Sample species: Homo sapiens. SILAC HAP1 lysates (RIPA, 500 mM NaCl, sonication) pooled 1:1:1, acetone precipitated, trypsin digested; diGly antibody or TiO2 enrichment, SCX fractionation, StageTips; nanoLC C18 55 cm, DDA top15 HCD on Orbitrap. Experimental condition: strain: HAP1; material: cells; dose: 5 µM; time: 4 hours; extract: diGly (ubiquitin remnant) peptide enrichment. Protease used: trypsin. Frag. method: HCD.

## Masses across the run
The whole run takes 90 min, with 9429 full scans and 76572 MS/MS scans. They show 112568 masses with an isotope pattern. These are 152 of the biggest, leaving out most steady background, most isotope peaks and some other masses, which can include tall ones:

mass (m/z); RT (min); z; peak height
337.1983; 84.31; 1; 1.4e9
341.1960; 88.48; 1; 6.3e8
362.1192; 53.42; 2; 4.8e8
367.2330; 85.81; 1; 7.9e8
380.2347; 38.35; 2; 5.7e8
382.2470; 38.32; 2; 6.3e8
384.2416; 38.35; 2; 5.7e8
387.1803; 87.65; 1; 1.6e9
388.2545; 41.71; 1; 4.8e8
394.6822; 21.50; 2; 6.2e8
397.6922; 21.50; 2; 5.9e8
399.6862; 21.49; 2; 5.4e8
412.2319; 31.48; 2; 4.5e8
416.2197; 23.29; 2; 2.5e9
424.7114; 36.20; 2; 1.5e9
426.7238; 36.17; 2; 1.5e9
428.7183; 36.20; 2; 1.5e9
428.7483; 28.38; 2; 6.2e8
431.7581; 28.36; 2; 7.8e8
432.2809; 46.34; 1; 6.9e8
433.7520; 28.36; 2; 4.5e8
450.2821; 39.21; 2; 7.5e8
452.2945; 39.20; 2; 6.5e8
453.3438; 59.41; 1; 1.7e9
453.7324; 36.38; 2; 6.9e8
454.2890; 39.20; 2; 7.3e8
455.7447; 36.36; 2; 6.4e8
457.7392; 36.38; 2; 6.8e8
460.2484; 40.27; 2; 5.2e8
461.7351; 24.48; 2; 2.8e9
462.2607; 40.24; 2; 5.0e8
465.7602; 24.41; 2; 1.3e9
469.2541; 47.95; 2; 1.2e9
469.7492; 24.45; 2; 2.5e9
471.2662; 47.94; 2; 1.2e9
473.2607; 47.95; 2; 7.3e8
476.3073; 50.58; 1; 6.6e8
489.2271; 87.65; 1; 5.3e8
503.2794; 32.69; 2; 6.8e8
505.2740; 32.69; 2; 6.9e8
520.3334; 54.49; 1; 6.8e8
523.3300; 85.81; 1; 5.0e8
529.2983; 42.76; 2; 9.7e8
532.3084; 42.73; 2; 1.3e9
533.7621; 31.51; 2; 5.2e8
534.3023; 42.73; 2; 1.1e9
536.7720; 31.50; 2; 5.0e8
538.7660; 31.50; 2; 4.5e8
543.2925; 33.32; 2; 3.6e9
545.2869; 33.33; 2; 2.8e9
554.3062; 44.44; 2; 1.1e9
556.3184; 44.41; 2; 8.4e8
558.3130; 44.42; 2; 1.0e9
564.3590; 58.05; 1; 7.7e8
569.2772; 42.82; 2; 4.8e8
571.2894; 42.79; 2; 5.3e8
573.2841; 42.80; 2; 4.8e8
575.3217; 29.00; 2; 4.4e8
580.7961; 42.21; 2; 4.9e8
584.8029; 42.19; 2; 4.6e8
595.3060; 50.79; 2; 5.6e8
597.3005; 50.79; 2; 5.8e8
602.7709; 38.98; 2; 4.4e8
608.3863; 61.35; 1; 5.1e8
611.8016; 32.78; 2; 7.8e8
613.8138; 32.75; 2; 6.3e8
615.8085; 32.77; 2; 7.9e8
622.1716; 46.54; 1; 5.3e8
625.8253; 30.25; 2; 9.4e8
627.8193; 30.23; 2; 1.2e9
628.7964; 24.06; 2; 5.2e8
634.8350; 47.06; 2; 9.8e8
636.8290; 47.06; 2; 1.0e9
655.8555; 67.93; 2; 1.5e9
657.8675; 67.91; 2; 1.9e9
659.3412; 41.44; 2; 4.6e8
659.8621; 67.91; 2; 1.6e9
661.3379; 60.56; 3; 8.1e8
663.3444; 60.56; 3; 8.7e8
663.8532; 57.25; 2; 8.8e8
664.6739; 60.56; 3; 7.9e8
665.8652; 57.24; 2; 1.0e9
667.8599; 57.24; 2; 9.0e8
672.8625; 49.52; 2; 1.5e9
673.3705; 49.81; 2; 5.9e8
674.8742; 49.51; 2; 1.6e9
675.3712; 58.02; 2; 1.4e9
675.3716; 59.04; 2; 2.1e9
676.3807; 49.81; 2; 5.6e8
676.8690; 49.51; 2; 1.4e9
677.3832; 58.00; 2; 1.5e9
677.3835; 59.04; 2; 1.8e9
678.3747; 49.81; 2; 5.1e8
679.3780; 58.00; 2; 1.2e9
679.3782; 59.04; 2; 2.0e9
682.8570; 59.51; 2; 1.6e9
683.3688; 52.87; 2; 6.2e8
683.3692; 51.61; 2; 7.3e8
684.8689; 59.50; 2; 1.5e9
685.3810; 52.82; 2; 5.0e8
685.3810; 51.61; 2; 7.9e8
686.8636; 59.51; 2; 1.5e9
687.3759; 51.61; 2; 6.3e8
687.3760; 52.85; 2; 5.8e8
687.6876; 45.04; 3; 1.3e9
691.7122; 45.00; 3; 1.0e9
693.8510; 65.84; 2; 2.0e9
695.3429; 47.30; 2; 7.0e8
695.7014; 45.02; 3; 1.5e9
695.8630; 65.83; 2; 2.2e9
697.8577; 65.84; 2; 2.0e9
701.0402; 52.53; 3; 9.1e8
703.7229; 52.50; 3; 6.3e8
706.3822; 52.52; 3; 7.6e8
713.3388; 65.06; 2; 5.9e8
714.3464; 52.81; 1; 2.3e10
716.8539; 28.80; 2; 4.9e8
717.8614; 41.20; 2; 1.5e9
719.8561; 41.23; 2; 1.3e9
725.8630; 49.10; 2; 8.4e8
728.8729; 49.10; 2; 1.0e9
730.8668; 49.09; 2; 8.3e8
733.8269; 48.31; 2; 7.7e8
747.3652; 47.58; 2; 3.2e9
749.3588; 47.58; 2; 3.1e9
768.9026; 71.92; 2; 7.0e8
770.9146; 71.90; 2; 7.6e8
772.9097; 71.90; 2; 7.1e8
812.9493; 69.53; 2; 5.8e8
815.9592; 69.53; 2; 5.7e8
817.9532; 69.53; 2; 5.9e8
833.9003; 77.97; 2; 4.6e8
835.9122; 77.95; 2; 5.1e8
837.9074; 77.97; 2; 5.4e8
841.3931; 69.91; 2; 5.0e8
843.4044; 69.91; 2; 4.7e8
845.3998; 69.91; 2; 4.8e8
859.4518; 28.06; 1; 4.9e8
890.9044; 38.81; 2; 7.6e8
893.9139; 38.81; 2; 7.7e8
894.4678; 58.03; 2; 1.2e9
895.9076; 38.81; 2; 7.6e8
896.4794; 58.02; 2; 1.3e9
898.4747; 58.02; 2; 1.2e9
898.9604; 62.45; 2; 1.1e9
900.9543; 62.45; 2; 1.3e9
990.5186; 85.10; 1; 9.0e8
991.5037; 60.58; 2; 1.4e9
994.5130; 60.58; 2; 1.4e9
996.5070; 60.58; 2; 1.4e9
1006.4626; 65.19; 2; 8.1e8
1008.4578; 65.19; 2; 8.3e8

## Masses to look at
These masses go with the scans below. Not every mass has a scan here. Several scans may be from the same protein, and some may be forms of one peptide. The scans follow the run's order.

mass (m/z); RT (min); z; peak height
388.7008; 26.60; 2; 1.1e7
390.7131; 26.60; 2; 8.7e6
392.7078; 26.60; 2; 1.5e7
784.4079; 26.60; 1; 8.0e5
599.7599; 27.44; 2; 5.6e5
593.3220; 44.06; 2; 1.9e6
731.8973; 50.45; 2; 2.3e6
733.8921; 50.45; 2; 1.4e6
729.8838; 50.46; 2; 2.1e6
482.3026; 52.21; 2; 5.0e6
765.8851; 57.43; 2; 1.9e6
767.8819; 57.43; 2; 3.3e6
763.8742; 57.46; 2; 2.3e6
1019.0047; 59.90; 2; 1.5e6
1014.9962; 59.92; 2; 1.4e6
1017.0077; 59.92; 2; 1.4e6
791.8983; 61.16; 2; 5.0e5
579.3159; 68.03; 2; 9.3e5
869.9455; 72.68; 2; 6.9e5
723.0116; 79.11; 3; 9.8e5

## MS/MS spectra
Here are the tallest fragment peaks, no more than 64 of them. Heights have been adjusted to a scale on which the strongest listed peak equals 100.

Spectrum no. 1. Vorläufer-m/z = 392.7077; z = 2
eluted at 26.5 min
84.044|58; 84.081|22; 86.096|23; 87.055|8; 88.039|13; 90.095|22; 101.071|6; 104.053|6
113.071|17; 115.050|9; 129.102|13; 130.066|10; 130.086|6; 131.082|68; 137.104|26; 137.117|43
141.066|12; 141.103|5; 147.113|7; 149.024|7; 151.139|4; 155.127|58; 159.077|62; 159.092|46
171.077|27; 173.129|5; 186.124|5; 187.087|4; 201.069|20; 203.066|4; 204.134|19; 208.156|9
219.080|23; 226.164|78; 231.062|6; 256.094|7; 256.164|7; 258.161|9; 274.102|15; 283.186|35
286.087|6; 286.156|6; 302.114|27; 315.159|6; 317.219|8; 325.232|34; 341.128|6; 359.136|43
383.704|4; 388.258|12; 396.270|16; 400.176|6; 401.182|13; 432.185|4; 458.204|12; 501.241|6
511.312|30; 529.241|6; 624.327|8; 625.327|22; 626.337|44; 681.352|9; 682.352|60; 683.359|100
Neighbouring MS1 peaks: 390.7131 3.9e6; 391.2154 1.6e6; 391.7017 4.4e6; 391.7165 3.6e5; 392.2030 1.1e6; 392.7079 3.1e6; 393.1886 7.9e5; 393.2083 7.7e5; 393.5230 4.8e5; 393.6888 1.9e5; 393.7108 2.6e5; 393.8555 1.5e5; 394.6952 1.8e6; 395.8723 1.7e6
Possible sequences: {"TGDWVAK[Label:13C(6)15N(2)]": "99%"}
Source protein: Isoaspartyl peptidase/L-asparaginase (ASRGL1, Q7L266)
Peak identities: imm. D 88.04, a2+ 131.08, y1-H2O+ 137.12, b2-H2O+ 141.07, y1+ 155.13, b2+ 159.08, imm. W 159.09, y2+ 226.16, b3-H2O+ 256.09, internal-WV-CO 258.16, b3+ 274.10, internal-WV 286.16, internal-DW 302.11, y3+ 325.23, internal-GDW 359.14, precursor-H2O++ 383.70, internal-DWV 401.18, internal-GDWV 458.20, y4+ 511.31, y5+ 626.34, y6+ 683.36

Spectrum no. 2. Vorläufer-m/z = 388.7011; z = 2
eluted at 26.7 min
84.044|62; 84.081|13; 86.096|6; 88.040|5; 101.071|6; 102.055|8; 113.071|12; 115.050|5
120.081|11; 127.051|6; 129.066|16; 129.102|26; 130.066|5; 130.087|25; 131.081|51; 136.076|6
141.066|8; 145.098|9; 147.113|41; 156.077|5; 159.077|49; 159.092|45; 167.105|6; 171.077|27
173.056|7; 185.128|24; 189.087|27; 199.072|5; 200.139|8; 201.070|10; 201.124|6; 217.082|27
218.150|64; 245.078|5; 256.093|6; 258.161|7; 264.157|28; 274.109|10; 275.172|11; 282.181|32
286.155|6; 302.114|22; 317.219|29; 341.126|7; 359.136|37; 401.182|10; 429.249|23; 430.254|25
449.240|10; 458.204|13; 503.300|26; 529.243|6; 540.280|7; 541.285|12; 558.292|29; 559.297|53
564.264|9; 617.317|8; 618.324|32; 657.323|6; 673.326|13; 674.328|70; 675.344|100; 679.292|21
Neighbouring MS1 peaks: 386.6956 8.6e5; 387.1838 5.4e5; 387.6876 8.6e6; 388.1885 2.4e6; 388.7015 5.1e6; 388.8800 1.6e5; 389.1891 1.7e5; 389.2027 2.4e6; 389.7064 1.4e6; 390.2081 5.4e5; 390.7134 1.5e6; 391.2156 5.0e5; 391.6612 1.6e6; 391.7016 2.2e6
Compared with scan 1, this peptide measures about 8.01 Da lighter. The peaks in common include that scan's b2+. Moved by the same mass: that scan's y1+ to 147.11, y2+ to 218.15, y3+ to 317.22, y4+ to 503.30, y5+ to 618.32.
Possible sequences: {"TGDWVAK": "99%"}
Source protein: Isoaspartyl peptidase/L-asparaginase (ASRGL1, Q7L266)
Peak identities: imm. K-NH3 84.08, imm. D 88.04, y1-H2O+ 129.10, y1-NH3+ 130.09, a2+ 131.08, b2-H2O+ 141.07, y1+ 147.11, b2+ 159.08, imm. W 159.09, y2-H2O+ 200.14, y2-NH3+ 201.12, y2+ 218.15, b3-H2O+ 256.09, y3+ 317.22, internal-GDW 359.14, internal-DWV 401.18, internal-GDWV 458.20, y4+ 503.30, y5+ 618.32, y6+ 675.34

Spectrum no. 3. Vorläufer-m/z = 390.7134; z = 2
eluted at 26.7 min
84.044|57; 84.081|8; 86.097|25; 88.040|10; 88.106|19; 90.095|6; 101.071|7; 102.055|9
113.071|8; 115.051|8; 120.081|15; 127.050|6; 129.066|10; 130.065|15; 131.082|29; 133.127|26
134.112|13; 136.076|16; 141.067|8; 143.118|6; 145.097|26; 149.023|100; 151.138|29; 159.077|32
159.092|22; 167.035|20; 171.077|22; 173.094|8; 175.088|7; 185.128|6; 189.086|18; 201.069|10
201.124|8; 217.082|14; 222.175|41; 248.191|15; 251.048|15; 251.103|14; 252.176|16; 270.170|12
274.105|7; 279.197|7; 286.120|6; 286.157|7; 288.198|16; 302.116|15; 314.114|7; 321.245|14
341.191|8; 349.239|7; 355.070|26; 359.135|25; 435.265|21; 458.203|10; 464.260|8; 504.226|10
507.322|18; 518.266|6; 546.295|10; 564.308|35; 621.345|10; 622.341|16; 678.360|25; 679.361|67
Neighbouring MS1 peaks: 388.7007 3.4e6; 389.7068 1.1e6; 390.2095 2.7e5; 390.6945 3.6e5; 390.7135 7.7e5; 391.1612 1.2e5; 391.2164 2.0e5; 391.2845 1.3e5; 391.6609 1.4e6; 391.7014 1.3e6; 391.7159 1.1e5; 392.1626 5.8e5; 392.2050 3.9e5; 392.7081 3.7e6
Compared with scan 2, the neutral mass is about 4.02 Da heavier. Shared peaks include that scan's b2+. Shifted by that mass: that scan's y1+ to 151.14, y2+ to 222.18, y3+ to 321.25, y4+ to 507.32, y5+ to 622.34.
Possible sequences: {"TGDWVAK[Label:2H(4)]": "99%"}
Source protein: Isoaspartyl peptidase/L-asparaginase (ASRGL1, Q7L266)
Peak identities: imm. D 88.04, a2+ 131.08, y1-H2O+ 133.13, y1-NH3+ 134.11, b2-H2O+ 141.07, y1+ 151.14, b2+ 159.08, imm. W 159.09, y2+ 222.18, b3+ 274.11, y3+ 321.25, internal-GDW 359.14, internal-GDWV 458.20, y4+ 507.32, y5+ 622.34, y6+ 679.36

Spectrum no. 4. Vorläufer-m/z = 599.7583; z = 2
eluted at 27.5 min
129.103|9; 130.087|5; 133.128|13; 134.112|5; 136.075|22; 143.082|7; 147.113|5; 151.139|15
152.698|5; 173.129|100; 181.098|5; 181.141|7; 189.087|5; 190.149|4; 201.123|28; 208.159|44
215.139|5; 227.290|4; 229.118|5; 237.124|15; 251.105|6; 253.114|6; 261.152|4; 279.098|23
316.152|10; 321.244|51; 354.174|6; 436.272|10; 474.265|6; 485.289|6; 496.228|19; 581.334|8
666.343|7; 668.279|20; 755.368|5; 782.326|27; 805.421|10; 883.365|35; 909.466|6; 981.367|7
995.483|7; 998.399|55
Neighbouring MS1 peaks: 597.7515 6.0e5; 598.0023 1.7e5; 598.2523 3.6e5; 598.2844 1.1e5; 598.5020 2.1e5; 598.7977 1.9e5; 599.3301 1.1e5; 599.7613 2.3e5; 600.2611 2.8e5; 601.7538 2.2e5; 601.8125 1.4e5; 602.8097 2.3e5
Possible sequences: {"SLDTNGDC[+125.0477]SR[+6.0201]": "90%"}
Source protein: Probable ATP-dependent RNA helicase DHX34 (DHX34, Q14147)
Peak identities: a2+ 173.13, y1+ 181.14, b2+ 201.12, internal-LD 229.12, b3+ 316.15, y3+ 496.23, y5+ 668.28, y6+ 782.33, y7+ 883.37, y8-NH3+ 981.37, y8+ 998.40

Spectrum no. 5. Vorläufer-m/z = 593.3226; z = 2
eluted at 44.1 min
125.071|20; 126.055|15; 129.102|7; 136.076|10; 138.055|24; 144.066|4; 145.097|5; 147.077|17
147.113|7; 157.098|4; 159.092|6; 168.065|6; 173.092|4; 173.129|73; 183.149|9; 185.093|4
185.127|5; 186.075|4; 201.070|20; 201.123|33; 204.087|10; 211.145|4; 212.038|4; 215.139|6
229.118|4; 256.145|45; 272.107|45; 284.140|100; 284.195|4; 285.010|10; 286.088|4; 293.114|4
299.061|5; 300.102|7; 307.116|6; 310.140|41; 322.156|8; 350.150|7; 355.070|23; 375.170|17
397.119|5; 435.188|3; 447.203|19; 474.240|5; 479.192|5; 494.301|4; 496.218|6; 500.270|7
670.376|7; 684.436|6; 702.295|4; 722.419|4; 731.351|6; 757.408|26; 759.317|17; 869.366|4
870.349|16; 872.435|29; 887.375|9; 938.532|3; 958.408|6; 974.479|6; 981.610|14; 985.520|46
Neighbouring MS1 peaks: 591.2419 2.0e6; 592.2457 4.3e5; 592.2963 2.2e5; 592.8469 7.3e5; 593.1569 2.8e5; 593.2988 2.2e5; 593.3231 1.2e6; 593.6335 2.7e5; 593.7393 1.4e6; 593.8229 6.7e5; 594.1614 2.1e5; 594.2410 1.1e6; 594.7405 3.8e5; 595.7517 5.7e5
Possible sequences: {"TVLDSGISEVR[Label:13C(6)15N(4)]": "99%"}
Source protein: Alpha-crystallin A chain (CRYAA, P02489)
Peak identities: a2+ 173.13, y1+ 185.13, b2+ 201.12, y2+ 284.20, y4+ 500.27, y6+ 670.38, y7+ 757.41, y8+ 872.44, y9+ 985.52

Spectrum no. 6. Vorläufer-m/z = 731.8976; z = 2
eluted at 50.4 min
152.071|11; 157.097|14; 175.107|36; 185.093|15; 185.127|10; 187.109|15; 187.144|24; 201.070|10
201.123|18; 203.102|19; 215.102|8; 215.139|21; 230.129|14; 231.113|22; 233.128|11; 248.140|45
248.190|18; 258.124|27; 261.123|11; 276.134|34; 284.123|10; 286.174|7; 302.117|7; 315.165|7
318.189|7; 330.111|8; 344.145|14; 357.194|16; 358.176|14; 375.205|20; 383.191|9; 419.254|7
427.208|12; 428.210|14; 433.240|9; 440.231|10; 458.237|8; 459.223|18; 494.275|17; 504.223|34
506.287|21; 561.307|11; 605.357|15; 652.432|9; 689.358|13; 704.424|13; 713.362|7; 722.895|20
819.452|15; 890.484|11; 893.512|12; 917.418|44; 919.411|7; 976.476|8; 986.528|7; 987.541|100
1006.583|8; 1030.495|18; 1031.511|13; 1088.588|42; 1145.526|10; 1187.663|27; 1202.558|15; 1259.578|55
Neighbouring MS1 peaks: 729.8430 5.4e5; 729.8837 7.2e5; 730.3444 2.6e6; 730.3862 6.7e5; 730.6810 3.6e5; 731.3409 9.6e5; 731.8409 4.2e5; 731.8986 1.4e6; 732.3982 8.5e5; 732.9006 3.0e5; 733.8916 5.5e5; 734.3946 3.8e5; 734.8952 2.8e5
Possible sequences: {"QFVTPADVVSGNPK[Label:2H(4)]": "99%"}
Source protein: Plastin-1 (PLS1, Q14651) (or a close relative)
Peak identities: internal-VS 187.11, internal-VT 201.12, internal-DV 215.10, a2+ 248.14, y2+ 248.19, b2-H2O+ 258.12, b2+ 276.13, internal-PAD 284.12, internal-VVS 286.17, b3-H2O+ 357.19, b3-NH3+ 358.18, b3+ 375.21, internal-PADV 383.19, y4+ 419.25, b4-H2O+ 458.24, b4-NH3+ 459.22, y10++ 494.28, y5+ 506.29, y6+ 605.36, y7+ 704.42, precursor-H2O++ 722.90, y8+ 819.45, y9+ 890.48, y10+ 987.54, y11+ 1088.59, y12+ 1187.66

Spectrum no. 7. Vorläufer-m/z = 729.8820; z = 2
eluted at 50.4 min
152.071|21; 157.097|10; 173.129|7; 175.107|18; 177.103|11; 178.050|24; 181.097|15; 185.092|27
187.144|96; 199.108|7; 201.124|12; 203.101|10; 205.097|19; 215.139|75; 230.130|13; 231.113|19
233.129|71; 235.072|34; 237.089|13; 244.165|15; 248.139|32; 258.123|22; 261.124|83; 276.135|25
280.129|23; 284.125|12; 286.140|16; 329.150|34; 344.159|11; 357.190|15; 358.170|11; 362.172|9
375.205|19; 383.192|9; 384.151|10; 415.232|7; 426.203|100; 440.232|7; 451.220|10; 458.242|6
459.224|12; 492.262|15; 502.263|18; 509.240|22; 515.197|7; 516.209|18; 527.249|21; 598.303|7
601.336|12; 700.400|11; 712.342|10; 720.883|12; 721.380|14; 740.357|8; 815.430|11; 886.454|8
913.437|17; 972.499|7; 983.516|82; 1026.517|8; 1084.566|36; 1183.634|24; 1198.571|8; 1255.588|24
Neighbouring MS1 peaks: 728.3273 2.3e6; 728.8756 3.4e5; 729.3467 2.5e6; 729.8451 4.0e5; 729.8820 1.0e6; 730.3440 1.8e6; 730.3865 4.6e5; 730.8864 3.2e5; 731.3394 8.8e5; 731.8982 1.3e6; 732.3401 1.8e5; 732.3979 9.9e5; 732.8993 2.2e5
Relative to scan 6, the neutral mass is about 4.03 Da lighter. The peaks in common include scan 6's b2+ and b3+. Shifted by that mass: that scan's y2+ to 244.17, y4+ to 415.23, y5+ to 502.26, y6+ to 601.34, y7+ to 700.40.
Possible sequences: {"QFVTPADVVSGNPK": "99%"}
Source protein: Plastin-1 (PLS1, Q14651) (or a close relative)
Peak identities: y2+ 244.17, a2+ 248.14, b2-H2O+ 258.12, b2+ 276.14, internal-PAD 284.13, internal-ADV 286.14, b3-H2O+ 357.19, internal-VSGN 358.17, b3+ 375.21, internal-PADV 383.19, y4+ 415.23, b4-H2O+ 458.24, b4-NH3+ 459.22, y10++ 492.26, y5+ 502.26, y6+ 601.34, y7+ 700.40, precursor-H2O++ 720.88, precursor-NH3++ 721.38, y8+ 815.43, y9+ 886.45, y10+ 983.52, b10-H2O+ 1026.52, y11+ 1084.57, y12+ 1183.63, b12-NH3+ 1198.57

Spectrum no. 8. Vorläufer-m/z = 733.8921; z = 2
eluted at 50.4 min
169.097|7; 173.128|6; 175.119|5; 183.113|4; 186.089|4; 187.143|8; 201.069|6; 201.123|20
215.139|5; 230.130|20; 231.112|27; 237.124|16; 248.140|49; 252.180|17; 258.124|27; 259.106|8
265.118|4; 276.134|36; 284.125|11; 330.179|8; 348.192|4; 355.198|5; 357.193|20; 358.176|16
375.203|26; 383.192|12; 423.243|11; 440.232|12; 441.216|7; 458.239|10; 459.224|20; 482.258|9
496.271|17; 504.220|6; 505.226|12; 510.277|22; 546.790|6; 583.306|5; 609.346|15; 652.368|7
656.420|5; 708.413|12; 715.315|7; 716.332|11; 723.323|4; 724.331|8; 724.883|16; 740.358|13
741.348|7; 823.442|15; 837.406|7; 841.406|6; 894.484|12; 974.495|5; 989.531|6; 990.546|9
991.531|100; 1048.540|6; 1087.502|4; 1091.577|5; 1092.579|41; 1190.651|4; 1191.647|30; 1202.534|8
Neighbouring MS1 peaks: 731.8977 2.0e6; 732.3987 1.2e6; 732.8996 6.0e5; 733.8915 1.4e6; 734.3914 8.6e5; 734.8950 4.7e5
Against scan 7, the neutral mass is about 8.02 Da heavier. The peaks in common include that scan's b2+ and b3+. Shifted by that mass: scan 7's y2+ to 252.18, y4+ to 423.24, y5+ to 510.28, y6+ to 609.35, y7+ to 708.41.
Possible sequences: {"QFVTPADVVSGNPK[Label:13C(6)15N(2)]": "99%"}
Source protein: Plastin-1 (PLS1, Q14651) (or a close relative)
Peak identities: internal-PA 169.10, internal-VT-CO 173.13, internal-VT-H2O 183.11, internal-VT 201.12, a2+ 248.14, y2+ 252.18, b2-H2O+ 258.12, b2-NH3+ 259.11, b2+ 276.13, internal-PAD 284.13, internal-FVT-H2O 330.18, internal-FVT 348.19, b3-H2O+ 357.19, b3-NH3+ 358.18, b3+ 375.20, internal-PADV 383.19, y4+ 423.24, b4-H2O+ 458.24, b4-NH3+ 459.22, internal-PADVV 482.26, y10++ 496.27, y5+ 510.28, y11++ 546.79, y6+ 609.35, y7+ 708.41, precursor-H2O++ 724.88, y8+ 823.44, b8-NH3+ 841.41, y9+ 894.48, y10-NH3+ 974.50, y10+ 991.53, y11+ 1092.58, y12+ 1191.65

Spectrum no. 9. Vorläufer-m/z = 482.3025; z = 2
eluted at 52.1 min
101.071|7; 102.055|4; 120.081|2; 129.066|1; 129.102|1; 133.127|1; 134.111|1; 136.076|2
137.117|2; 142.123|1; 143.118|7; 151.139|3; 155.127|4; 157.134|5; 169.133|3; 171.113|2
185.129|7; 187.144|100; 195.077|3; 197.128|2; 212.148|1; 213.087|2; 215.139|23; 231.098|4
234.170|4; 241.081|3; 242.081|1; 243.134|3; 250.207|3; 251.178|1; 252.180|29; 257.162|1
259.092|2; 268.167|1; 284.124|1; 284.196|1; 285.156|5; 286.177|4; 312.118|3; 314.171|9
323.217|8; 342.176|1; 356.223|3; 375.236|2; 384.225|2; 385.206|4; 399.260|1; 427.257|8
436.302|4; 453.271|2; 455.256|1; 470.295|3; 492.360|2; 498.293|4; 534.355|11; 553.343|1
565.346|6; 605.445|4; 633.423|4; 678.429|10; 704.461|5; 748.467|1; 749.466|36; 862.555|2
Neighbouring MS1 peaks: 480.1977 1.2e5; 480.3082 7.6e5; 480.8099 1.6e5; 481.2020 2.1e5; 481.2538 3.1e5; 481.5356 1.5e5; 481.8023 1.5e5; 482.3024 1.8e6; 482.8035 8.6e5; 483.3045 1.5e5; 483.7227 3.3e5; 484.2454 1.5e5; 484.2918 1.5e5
Possible sequences: {"TLALELAPK[Label:13C(6)15N(2)]": "99%"}
Source protein: Dehydrogenase/reductase SDR family member 2, mitochondrial (DHRS2, Q13268)
Peak identities: imm. E 102.06, y1-H2O+ 137.12, y1+ 155.13, internal-LA-CO 157.13, internal-LA 185.13, a2+ 187.14, b2-H2O+ 197.13, b2+ 215.14, y2-H2O+ 234.17, internal-LE 243.13, y2+ 252.18, b3-H2O+ 268.17, b3+ 286.18, internal-ALE 314.17, y3+ 323.22, y7++ 375.24, b4+ 399.26, internal-LALE 427.26, y4+ 436.30, y5+ 565.35, y6+ 678.43, y7+ 749.47, y8+ 862.56

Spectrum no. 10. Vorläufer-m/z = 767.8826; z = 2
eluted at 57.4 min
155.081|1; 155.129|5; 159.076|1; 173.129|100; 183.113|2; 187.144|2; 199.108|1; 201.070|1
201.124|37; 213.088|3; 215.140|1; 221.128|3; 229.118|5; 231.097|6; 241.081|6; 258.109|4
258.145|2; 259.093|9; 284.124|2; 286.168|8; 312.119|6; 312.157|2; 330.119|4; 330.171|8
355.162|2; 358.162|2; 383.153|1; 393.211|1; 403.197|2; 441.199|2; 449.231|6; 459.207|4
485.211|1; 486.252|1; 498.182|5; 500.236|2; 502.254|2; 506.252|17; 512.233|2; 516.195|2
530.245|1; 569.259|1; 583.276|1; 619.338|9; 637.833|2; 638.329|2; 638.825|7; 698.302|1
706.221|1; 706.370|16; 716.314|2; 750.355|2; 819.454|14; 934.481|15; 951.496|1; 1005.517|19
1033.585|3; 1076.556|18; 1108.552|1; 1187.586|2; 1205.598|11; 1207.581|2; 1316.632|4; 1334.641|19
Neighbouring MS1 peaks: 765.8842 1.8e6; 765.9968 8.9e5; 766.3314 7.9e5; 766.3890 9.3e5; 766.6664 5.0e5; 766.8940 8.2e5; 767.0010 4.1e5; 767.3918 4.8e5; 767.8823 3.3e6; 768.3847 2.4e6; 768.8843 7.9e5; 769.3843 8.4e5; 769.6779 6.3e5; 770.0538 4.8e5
Possible sequences: {"TVEEAADLSLGYMK[Label:13C(6)15N(2)]": "99%"}
Source protein: Isoaspartyl peptidase/L-asparaginase (ASRGL1, Q7L266)
Peak identities: y1+ 155.13, a2+ 173.13, b2-H2O+ 183.11, b2+ 201.12, internal-VE 229.12, internal-EE-CO 231.10, internal-EE-H2O 241.08, internal-AAD 258.11, internal-SLG 258.15, internal-EE 259.09, y2+ 286.17, b3-H2O+ 312.16, b3+ 330.17, internal-VEE 358.16, b4-H2O+ 441.20, y3+ 449.23, b4+ 459.21, a5+ 502.25, y4+ 506.25, b5-H2O+ 512.23, b5+ 530.25, b6-H2O+ 583.28, y5+ 619.34, b7-H2O+ 698.30, y6+ 706.37, b7+ 716.31, y7+ 819.45, y8+ 934.48, y9+ 1005.52, y10+ 1076.56, y11-H2O+ 1187.59, y11+ 1205.60, y12-H2O+ 1316.63, y12+ 1334.64

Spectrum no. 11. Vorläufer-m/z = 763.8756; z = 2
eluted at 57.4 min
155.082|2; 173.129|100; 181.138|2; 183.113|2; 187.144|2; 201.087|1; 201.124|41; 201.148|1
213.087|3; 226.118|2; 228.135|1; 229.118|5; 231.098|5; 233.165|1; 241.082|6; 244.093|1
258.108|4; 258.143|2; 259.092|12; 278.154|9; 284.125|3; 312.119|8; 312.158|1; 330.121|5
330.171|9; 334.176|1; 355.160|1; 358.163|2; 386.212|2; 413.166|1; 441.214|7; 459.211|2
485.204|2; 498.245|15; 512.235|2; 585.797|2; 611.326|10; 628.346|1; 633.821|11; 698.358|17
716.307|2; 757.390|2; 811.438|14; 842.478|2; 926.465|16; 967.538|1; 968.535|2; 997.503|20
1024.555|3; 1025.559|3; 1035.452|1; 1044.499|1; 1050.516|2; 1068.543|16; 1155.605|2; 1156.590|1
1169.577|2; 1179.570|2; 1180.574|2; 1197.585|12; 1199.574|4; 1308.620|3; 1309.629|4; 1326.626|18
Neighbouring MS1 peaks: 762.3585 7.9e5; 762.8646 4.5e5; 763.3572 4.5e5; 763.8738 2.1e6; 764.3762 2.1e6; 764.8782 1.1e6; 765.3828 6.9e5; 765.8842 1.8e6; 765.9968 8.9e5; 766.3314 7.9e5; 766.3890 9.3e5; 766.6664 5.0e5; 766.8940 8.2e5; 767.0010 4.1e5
Relative to scan 10, this peptide measures about 8.01 Da lighter. The peaks in common include that scan's b2+, b3+, b4+ and b7+. Shifted by that mass: that scan's y2+ to 278.15, y3+ to 441.21, y4+ to 498.25, y5+ to 611.33, y6+ to 698.36.
Possible sequences: {"TVEEAADLSLGYMK": "99%"}
Source protein: Isoaspartyl peptidase/L-asparaginase (ASRGL1, Q7L266)
Peak identities: a2+ 173.13, b2-H2O+ 183.11, internal-EA 201.09, b2+ 201.12, internal-VE 229.12, internal-EE-CO 231.10, internal-EE-H2O 241.08, internal-AAD 258.11, internal-SLG 258.14, internal-EE 259.09, y2+ 278.15, b3-H2O+ 312.16, b3+ 330.17, internal-LGY 334.18, internal-VEE 358.16, y3+ 441.21, b4+ 459.21, y4+ 498.25, b5-H2O+ 512.24, y5+ 611.33, y6+ 698.36, b7+ 716.31, y7+ 811.44, y8+ 926.47, y9+ 997.50, y10-H2O+ 1050.52, y10+ 1068.54, y11-H2O+ 1179.57, y11-H2O+ iso1 1180.57, y11+ 1197.59, y12-H2O+ 1308.62, y12-H2O+ iso1 1309.63, y12+ 1326.63

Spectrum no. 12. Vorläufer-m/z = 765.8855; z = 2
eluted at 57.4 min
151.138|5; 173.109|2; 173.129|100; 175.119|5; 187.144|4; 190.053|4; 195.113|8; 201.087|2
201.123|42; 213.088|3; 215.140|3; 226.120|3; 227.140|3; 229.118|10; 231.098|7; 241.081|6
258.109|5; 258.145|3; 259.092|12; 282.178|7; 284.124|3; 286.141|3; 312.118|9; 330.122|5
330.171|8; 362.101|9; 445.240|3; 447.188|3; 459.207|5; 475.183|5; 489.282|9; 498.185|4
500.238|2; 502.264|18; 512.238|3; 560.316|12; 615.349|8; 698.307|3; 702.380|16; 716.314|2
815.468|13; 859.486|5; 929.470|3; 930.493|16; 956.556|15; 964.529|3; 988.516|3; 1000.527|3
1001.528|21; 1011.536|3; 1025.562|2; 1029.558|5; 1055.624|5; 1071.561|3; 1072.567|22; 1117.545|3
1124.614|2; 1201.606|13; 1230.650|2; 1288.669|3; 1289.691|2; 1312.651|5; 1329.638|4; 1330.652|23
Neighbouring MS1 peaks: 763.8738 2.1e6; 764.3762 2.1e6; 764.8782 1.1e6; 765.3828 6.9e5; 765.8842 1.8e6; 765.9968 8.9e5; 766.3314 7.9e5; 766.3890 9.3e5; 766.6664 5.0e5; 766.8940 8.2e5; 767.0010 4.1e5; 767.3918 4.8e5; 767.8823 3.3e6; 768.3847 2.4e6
Against scan 11, the neutral mass is about 4.02 Da heavier. Shared peaks include that scan's b2+, b4+ and b7+. Moved by the same mass: scan 11's y2+ to 282.18, y3+ to 445.24, y4+ to 502.26, y5+ to 615.35, y6+ to 702.38.
Possible sequences: {"TVEEAADLSLGYMK[Label:2H(4)]": "99%"}
Source protein: Isoaspartyl peptidase/L-asparaginase (ASRGL1, Q7L266)
Peak identities: y1+ 151.14, a2+ 173.13, internal-EA 201.09, b2+ 201.12, internal-VE 229.12, internal-EE-CO 231.10, internal-EE-H2O 241.08, internal-AAD 258.11, internal-SLG 258.15, internal-EE 259.09, y2+ 282.18, y3+ 445.24, b4+ 459.21, y4+ 502.26, b5-H2O+ 512.24, y5+ 615.35, b7-H2O+ 698.31, y6+ 702.38, b7+ 716.31, y7+ 815.47, y8+ 930.49, y9+ 1001.53, y10+ 1072.57, y11+ 1201.61, y12-H2O+ 1312.65, y12+ 1330.65

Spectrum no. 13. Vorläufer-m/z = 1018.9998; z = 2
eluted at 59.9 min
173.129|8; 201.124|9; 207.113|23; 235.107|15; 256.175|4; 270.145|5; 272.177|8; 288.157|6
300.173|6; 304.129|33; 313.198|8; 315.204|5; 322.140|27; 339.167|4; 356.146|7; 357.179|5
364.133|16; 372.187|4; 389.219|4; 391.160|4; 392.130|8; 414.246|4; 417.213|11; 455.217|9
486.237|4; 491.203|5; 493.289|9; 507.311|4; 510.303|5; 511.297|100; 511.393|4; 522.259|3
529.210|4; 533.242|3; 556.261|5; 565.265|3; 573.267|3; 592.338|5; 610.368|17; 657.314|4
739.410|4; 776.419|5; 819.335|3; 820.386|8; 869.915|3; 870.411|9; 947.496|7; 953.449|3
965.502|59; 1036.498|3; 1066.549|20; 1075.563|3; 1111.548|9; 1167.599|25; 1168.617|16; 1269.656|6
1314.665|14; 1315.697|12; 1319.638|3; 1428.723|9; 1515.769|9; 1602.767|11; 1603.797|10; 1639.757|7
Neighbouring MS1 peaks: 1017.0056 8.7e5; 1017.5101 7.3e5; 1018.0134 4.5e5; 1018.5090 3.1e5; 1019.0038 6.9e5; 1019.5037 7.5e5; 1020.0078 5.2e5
Possible sequences: {"SFSLSSNFTTPEEVPTGTK[Label:13C(6)15N(2)]": "99%"}
Source protein: Zinc finger protein with KRAB and SCAN domains 1 (ZKSCAN1, P17029)
Peak identities: internal-SL-CO 173.13, internal-SL 201.12, a2+ 207.11, b2+ 235.11, y2+ 256.18, internal-SLS-H2O 270.15, internal-SLS 288.16, b3-H2O+ 304.13, y3+ 313.20, b3+ 322.14, internal-PEE 356.15, internal-PTGT 357.18, y4+ 414.25, b4-H2O+ 417.21, internal-PEEV 455.22, y5-H2O+ 493.29, y5+ 511.30, b5+ 522.26, y6+ 610.37, y7+ 739.41, b8+ 870.41, y9-H2O+ 947.50, b9-H2O+ 953.45, y9+ 965.50, y10+ 1066.55, y11+ 1167.60, y12+ 1314.67, y13+ 1428.72, y14+ 1515.77, y15+ 1602.77

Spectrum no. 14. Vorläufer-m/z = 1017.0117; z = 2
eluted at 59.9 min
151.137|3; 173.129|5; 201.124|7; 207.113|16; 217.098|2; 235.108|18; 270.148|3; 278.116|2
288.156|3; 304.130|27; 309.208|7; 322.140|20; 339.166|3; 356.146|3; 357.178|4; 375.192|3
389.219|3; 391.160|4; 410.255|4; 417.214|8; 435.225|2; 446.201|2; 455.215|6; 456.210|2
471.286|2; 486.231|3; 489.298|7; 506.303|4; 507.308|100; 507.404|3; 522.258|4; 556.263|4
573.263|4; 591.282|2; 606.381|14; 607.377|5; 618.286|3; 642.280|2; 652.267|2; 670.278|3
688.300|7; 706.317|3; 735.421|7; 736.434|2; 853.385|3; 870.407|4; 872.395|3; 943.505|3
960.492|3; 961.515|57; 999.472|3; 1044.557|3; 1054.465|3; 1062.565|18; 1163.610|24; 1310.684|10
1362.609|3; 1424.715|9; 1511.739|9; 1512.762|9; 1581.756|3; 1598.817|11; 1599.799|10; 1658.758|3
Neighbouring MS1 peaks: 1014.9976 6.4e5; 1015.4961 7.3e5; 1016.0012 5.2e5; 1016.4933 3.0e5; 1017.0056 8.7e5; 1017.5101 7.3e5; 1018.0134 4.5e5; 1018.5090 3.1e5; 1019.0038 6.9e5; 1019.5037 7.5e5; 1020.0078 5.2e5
Relative to scan 13, the neutral mass is about 3.98 Da lighter. Recurring here: scan 13's b2+, b3+, b5+ and b8+. Moved by the same mass: that scan's y6+ to 606.38, y7+ to 735.42, y9+ to 961.52, y10+ to 1062.57, y11+ to 1163.61.
Possible sequences: {"SFSLSSNFTTPEEVPTGTK[Label:2H(4)]": "99%"}
Source protein: Zinc finger protein with KRAB and SCAN domains 1 (ZKSCAN1, P17029)
Peak identities: y1+ 151.14, internal-SL-CO 173.13, internal-SL 201.12, a2+ 207.11, b2-H2O+ 217.10, b2+ 235.11, internal-SLS-H2O 270.15, internal-SLS 288.16, b3-H2O+ 304.13, y3+ 309.21, b3+ 322.14, internal-PEE 356.15, internal-PTGT 357.18, y4+ 410.26, b4-H2O+ 417.21, b4+ 435.23, internal-PEEV 455.22, y5-H2O+ 489.30, y5+ 507.31, b5+ 522.26, b6-H2O+ 591.28, y6+ 606.38, y7+ 735.42, b8+ 870.41, y9-H2O+ 943.51, y9+ 961.52, y10-H2O+ 1044.56, y10+ 1062.57, y11+ 1163.61, y12+ 1310.68, y13+ 1424.72, y15-NH3+ 1581.76

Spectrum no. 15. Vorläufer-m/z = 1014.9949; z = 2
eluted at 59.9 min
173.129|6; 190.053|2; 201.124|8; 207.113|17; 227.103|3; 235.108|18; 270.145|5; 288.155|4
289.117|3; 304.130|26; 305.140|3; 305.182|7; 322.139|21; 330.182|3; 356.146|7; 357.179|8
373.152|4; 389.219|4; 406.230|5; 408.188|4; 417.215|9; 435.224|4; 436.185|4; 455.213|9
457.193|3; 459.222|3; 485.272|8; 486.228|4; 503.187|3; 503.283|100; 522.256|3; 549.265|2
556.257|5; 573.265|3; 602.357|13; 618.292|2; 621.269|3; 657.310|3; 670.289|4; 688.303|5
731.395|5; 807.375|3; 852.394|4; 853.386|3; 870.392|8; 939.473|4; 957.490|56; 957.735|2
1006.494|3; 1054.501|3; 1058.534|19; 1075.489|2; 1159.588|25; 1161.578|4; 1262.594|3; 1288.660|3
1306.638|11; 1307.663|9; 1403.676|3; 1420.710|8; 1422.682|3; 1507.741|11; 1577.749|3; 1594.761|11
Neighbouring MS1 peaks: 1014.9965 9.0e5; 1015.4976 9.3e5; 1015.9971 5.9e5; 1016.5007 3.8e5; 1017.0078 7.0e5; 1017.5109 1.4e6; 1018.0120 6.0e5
Against scan 14, the neutral mass is about 4.03 Da lighter. Recurring here: that scan's b2+, b3+, b4+, b5+ and b8+. Moved by the same mass: scan 14's y3+ to 305.18, y4+ to 406.23, y5+ to 503.28, y6+ to 602.36, y7+ to 731.40.
Possible sequences: {"SFSLSSNFTTPEEVPTGTK": "99%"}
Source protein: Zinc finger protein with KRAB and SCAN domains 1 (ZKSCAN1, P17029)
Peak identities: internal-SL-CO 173.13, internal-SL 201.12, a2+ 207.11, internal-PE 227.10, b2+ 235.11, y3-NH3+ 288.16, internal-SSN 289.12, b3-H2O+ 304.13, y3+ 305.18, b3+ 322.14, internal-PEE 356.15, internal-PTGT 357.18, y4+ 406.23, b4-H2O+ 417.22, b4+ 435.22, internal-SSNF 436.19, internal-PEEV 455.21, internal-TPEE 457.19, y5-H2O+ 485.27, y5+ 503.28, b5+ 522.26, y6+ 602.36, y7+ 731.40, b8-H2O+ 852.39, b8+ 870.39, y9-H2O+ 939.47, y9+ 957.49, y10+ 1058.53, y11+ 1159.59, y13-NH3+ 1403.68, y13+ 1420.71, y14+ 1507.74, y15-NH3+ 1577.75, y15+ 1594.76

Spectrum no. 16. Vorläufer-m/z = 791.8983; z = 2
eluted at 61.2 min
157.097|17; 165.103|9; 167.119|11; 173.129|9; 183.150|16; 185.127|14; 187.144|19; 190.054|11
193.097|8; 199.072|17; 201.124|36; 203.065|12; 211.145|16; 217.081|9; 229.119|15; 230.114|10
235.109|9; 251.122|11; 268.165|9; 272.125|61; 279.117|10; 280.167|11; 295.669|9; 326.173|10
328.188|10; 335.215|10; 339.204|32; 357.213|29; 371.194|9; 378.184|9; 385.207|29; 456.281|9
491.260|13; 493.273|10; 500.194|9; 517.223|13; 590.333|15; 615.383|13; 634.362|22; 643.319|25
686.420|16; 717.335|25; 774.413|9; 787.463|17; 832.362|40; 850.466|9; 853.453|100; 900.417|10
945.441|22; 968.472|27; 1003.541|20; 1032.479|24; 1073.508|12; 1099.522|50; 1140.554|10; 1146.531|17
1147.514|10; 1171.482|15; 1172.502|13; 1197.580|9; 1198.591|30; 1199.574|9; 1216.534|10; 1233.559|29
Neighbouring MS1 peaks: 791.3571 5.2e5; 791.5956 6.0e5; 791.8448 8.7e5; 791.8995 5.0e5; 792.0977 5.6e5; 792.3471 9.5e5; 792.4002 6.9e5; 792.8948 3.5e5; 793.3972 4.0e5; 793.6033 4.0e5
Possible sequences: {"GVDIVMDPLGGSDTAK[Label:13C(6)15N(2)]": "90%"}
Source protein: Synaptic vesicle membrane protein VAT-1 homolog (VAT1, Q99536)
Peak identities: b2+ 157.10, internal-PLG 268.17, b3+ 272.13, internal-DPL 326.17, internal-VDI 328.19, a4+ 357.21, b4+ 385.21, y7+ 643.32, y9+ 853.45, y10+ 968.47, y11+ 1099.52, y12+ 1198.59

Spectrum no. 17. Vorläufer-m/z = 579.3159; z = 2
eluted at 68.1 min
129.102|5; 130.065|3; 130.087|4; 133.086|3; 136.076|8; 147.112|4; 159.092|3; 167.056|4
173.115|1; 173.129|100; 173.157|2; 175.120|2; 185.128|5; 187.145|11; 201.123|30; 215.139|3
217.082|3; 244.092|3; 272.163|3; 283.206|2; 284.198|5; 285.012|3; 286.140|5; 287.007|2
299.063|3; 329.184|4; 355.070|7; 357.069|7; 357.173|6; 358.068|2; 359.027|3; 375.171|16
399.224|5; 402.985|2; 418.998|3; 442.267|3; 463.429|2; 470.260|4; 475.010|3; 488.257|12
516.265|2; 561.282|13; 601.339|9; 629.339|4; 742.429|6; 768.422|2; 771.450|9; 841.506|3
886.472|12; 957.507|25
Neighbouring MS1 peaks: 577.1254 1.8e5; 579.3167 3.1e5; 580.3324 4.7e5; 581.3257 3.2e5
Possible sequences: {"SLADGILLC[+125.0477]K": "90%"}
Source protein: Plastin-1 (PLS1, Q14651)
Peak identities: y1-H2O+ 129.10, y1-NH3+ 130.09, y1+ 147.11, a2+ 173.13, internal-LA 185.13, b2+ 201.12, internal-ADG 244.09, b3+ 272.16, internal-GIL 284.20, internal-DGI 286.14, y2+ 375.17, internal-DGIL 399.22, y8-H2O++ 470.26, y3+ 488.26, y4+ 601.34, y6+ 771.45, y7+ 886.47, y8+ 957.51

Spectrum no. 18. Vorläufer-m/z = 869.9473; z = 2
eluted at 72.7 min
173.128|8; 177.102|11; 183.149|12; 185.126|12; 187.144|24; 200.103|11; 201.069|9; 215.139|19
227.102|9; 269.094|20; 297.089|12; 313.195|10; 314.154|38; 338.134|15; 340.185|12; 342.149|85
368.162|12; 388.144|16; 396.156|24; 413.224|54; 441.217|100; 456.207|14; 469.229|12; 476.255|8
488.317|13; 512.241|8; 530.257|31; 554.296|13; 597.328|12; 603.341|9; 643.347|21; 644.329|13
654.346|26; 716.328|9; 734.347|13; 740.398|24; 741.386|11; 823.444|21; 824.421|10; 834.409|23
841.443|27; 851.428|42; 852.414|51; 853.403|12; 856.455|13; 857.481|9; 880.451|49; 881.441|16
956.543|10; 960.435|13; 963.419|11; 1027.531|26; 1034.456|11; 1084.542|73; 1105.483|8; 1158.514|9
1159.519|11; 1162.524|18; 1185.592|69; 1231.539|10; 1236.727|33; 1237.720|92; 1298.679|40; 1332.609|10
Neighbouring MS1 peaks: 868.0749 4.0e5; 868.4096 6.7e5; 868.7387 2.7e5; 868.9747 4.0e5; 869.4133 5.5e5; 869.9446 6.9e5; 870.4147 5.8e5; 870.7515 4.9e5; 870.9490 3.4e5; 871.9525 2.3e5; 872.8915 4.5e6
Possible sequences: {"C[+125.0477]LVLTGFGGYDK[+114.0429]VK": "75%", "C[+125.0477]LVLTGFGGYDKVK[+114.0429]": "15%"}
Source protein: Synaptic vesicle membrane protein VAT-1 homolog (VAT1, Q99536)
Peak identities (top candidate): internal-LT-CO 187.14, a1+ 201.07, internal-LT 215.14, a2+ 314.15, b2+ 342.15, a3+ 413.22, b3+ 441.22, y3+ 488.32, b4+ 554.30, y4+ 603.34, y6+ 823.44, b7-H2O+ 841.44, y7+ 880.45, y8+ 1027.53, y9+ 1084.54, y10+ 1185.59, y11+ 1298.68

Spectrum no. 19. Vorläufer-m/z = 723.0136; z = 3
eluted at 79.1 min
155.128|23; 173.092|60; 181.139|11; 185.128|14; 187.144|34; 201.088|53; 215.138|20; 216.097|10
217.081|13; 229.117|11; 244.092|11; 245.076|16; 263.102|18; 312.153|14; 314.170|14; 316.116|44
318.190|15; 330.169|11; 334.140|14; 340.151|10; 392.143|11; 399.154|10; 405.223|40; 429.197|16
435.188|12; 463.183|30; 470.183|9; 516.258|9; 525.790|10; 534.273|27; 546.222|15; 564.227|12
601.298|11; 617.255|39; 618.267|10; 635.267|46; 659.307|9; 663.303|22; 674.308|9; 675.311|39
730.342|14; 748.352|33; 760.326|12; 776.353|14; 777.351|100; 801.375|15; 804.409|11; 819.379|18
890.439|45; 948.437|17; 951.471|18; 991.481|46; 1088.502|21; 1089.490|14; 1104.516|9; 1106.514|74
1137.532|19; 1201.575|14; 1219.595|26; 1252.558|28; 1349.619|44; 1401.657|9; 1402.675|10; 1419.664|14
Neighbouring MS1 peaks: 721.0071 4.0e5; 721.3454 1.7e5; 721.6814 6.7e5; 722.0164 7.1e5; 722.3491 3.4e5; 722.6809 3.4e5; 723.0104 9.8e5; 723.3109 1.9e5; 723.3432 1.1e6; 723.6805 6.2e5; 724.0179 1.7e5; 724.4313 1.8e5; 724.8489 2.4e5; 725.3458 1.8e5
Possible sequences: unknown

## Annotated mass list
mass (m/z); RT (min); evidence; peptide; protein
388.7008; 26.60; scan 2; TGDWVAK; ASRGL1
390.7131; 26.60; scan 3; TGDWVAK[Label:2H(4)]; ASRGL1
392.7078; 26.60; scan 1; TGDWVAK[Label:13C(6)15N(2)]; ASRGL1
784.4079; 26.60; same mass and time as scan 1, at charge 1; TGDWVAK[Label:13C(6)15N(2)]; ASRGL1
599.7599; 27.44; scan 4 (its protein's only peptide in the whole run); SLDTNGDC[+125.0477]SR[+6.0201]; DHX34 (rests on one peptide)
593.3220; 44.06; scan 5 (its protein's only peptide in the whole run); TVLDSGISEVR[Label:13C(6)15N(4)]; CRYAA (rests on one peptide)
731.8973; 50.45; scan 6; QFVTPADVVSGNPK[Label:2H(4)]; PLS1 (or a close relative)
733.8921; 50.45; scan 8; QFVTPADVVSGNPK[Label:13C(6)15N(2)]; PLS1 (or a close relative)
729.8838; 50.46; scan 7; QFVTPADVVSGNPK; PLS1 (or a close relative)
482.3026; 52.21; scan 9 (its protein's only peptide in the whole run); TLALELAPK[Label:13C(6)15N(2)]; DHRS2 (rests on one peptide)
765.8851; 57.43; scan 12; TVEEAADLSLGYMK[Label:2H(4)]; ASRGL1
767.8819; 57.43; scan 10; TVEEAADLSLGYMK[Label:13C(6)15N(2)]; ASRGL1
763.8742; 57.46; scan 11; TVEEAADLSLGYMK; ASRGL1
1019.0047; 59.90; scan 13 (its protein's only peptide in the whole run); SFSLSSNFTTPEEVPTGTK[Label:13C(6)15N(2)]; ZKSCAN1 (rests on one peptide)
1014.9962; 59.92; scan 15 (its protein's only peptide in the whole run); SFSLSSNFTTPEEVPTGTK; ZKSCAN1 (rests on one peptide)
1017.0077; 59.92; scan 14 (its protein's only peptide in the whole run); SFSLSSNFTTPEEVPTGTK[Label:2H(4)]; ZKSCAN1 (rests on one peptide)
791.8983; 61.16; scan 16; GVDIVMDPLGGSDTAK[Label:13C(6)15N(2)]; VAT1
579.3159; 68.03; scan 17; SLADGILLC[+125.0477]K; PLS1
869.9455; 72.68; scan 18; C[+125.0477]LVLTGFGGYDK[+114.0429]VK (site uncertain); VAT1
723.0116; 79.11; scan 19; unknown; -

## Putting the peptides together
- Scans 1, 2, 3, 10, 11 and 12: 2 peptides of Isoaspartyl peptidase/L-asparaginase (ASRGL1, Q7L266). These scans cover residues 243-256 and 271-277 of its 308 residues.
- Scans 6, 7, 8 and 17: 2 peptides of Plastin-1 (PLS1, Q14651). These scans cover residues 158-167 and 349-362 of its 629 residues. 1 of the peptides could also come from a close relative.
- Scans 16 and 18: 2 peptides of Synaptic vesicle membrane protein VAT-1 homolog (VAT1, Q99536). These scans cover residues 50-63 and 256-271 of its 393 residues.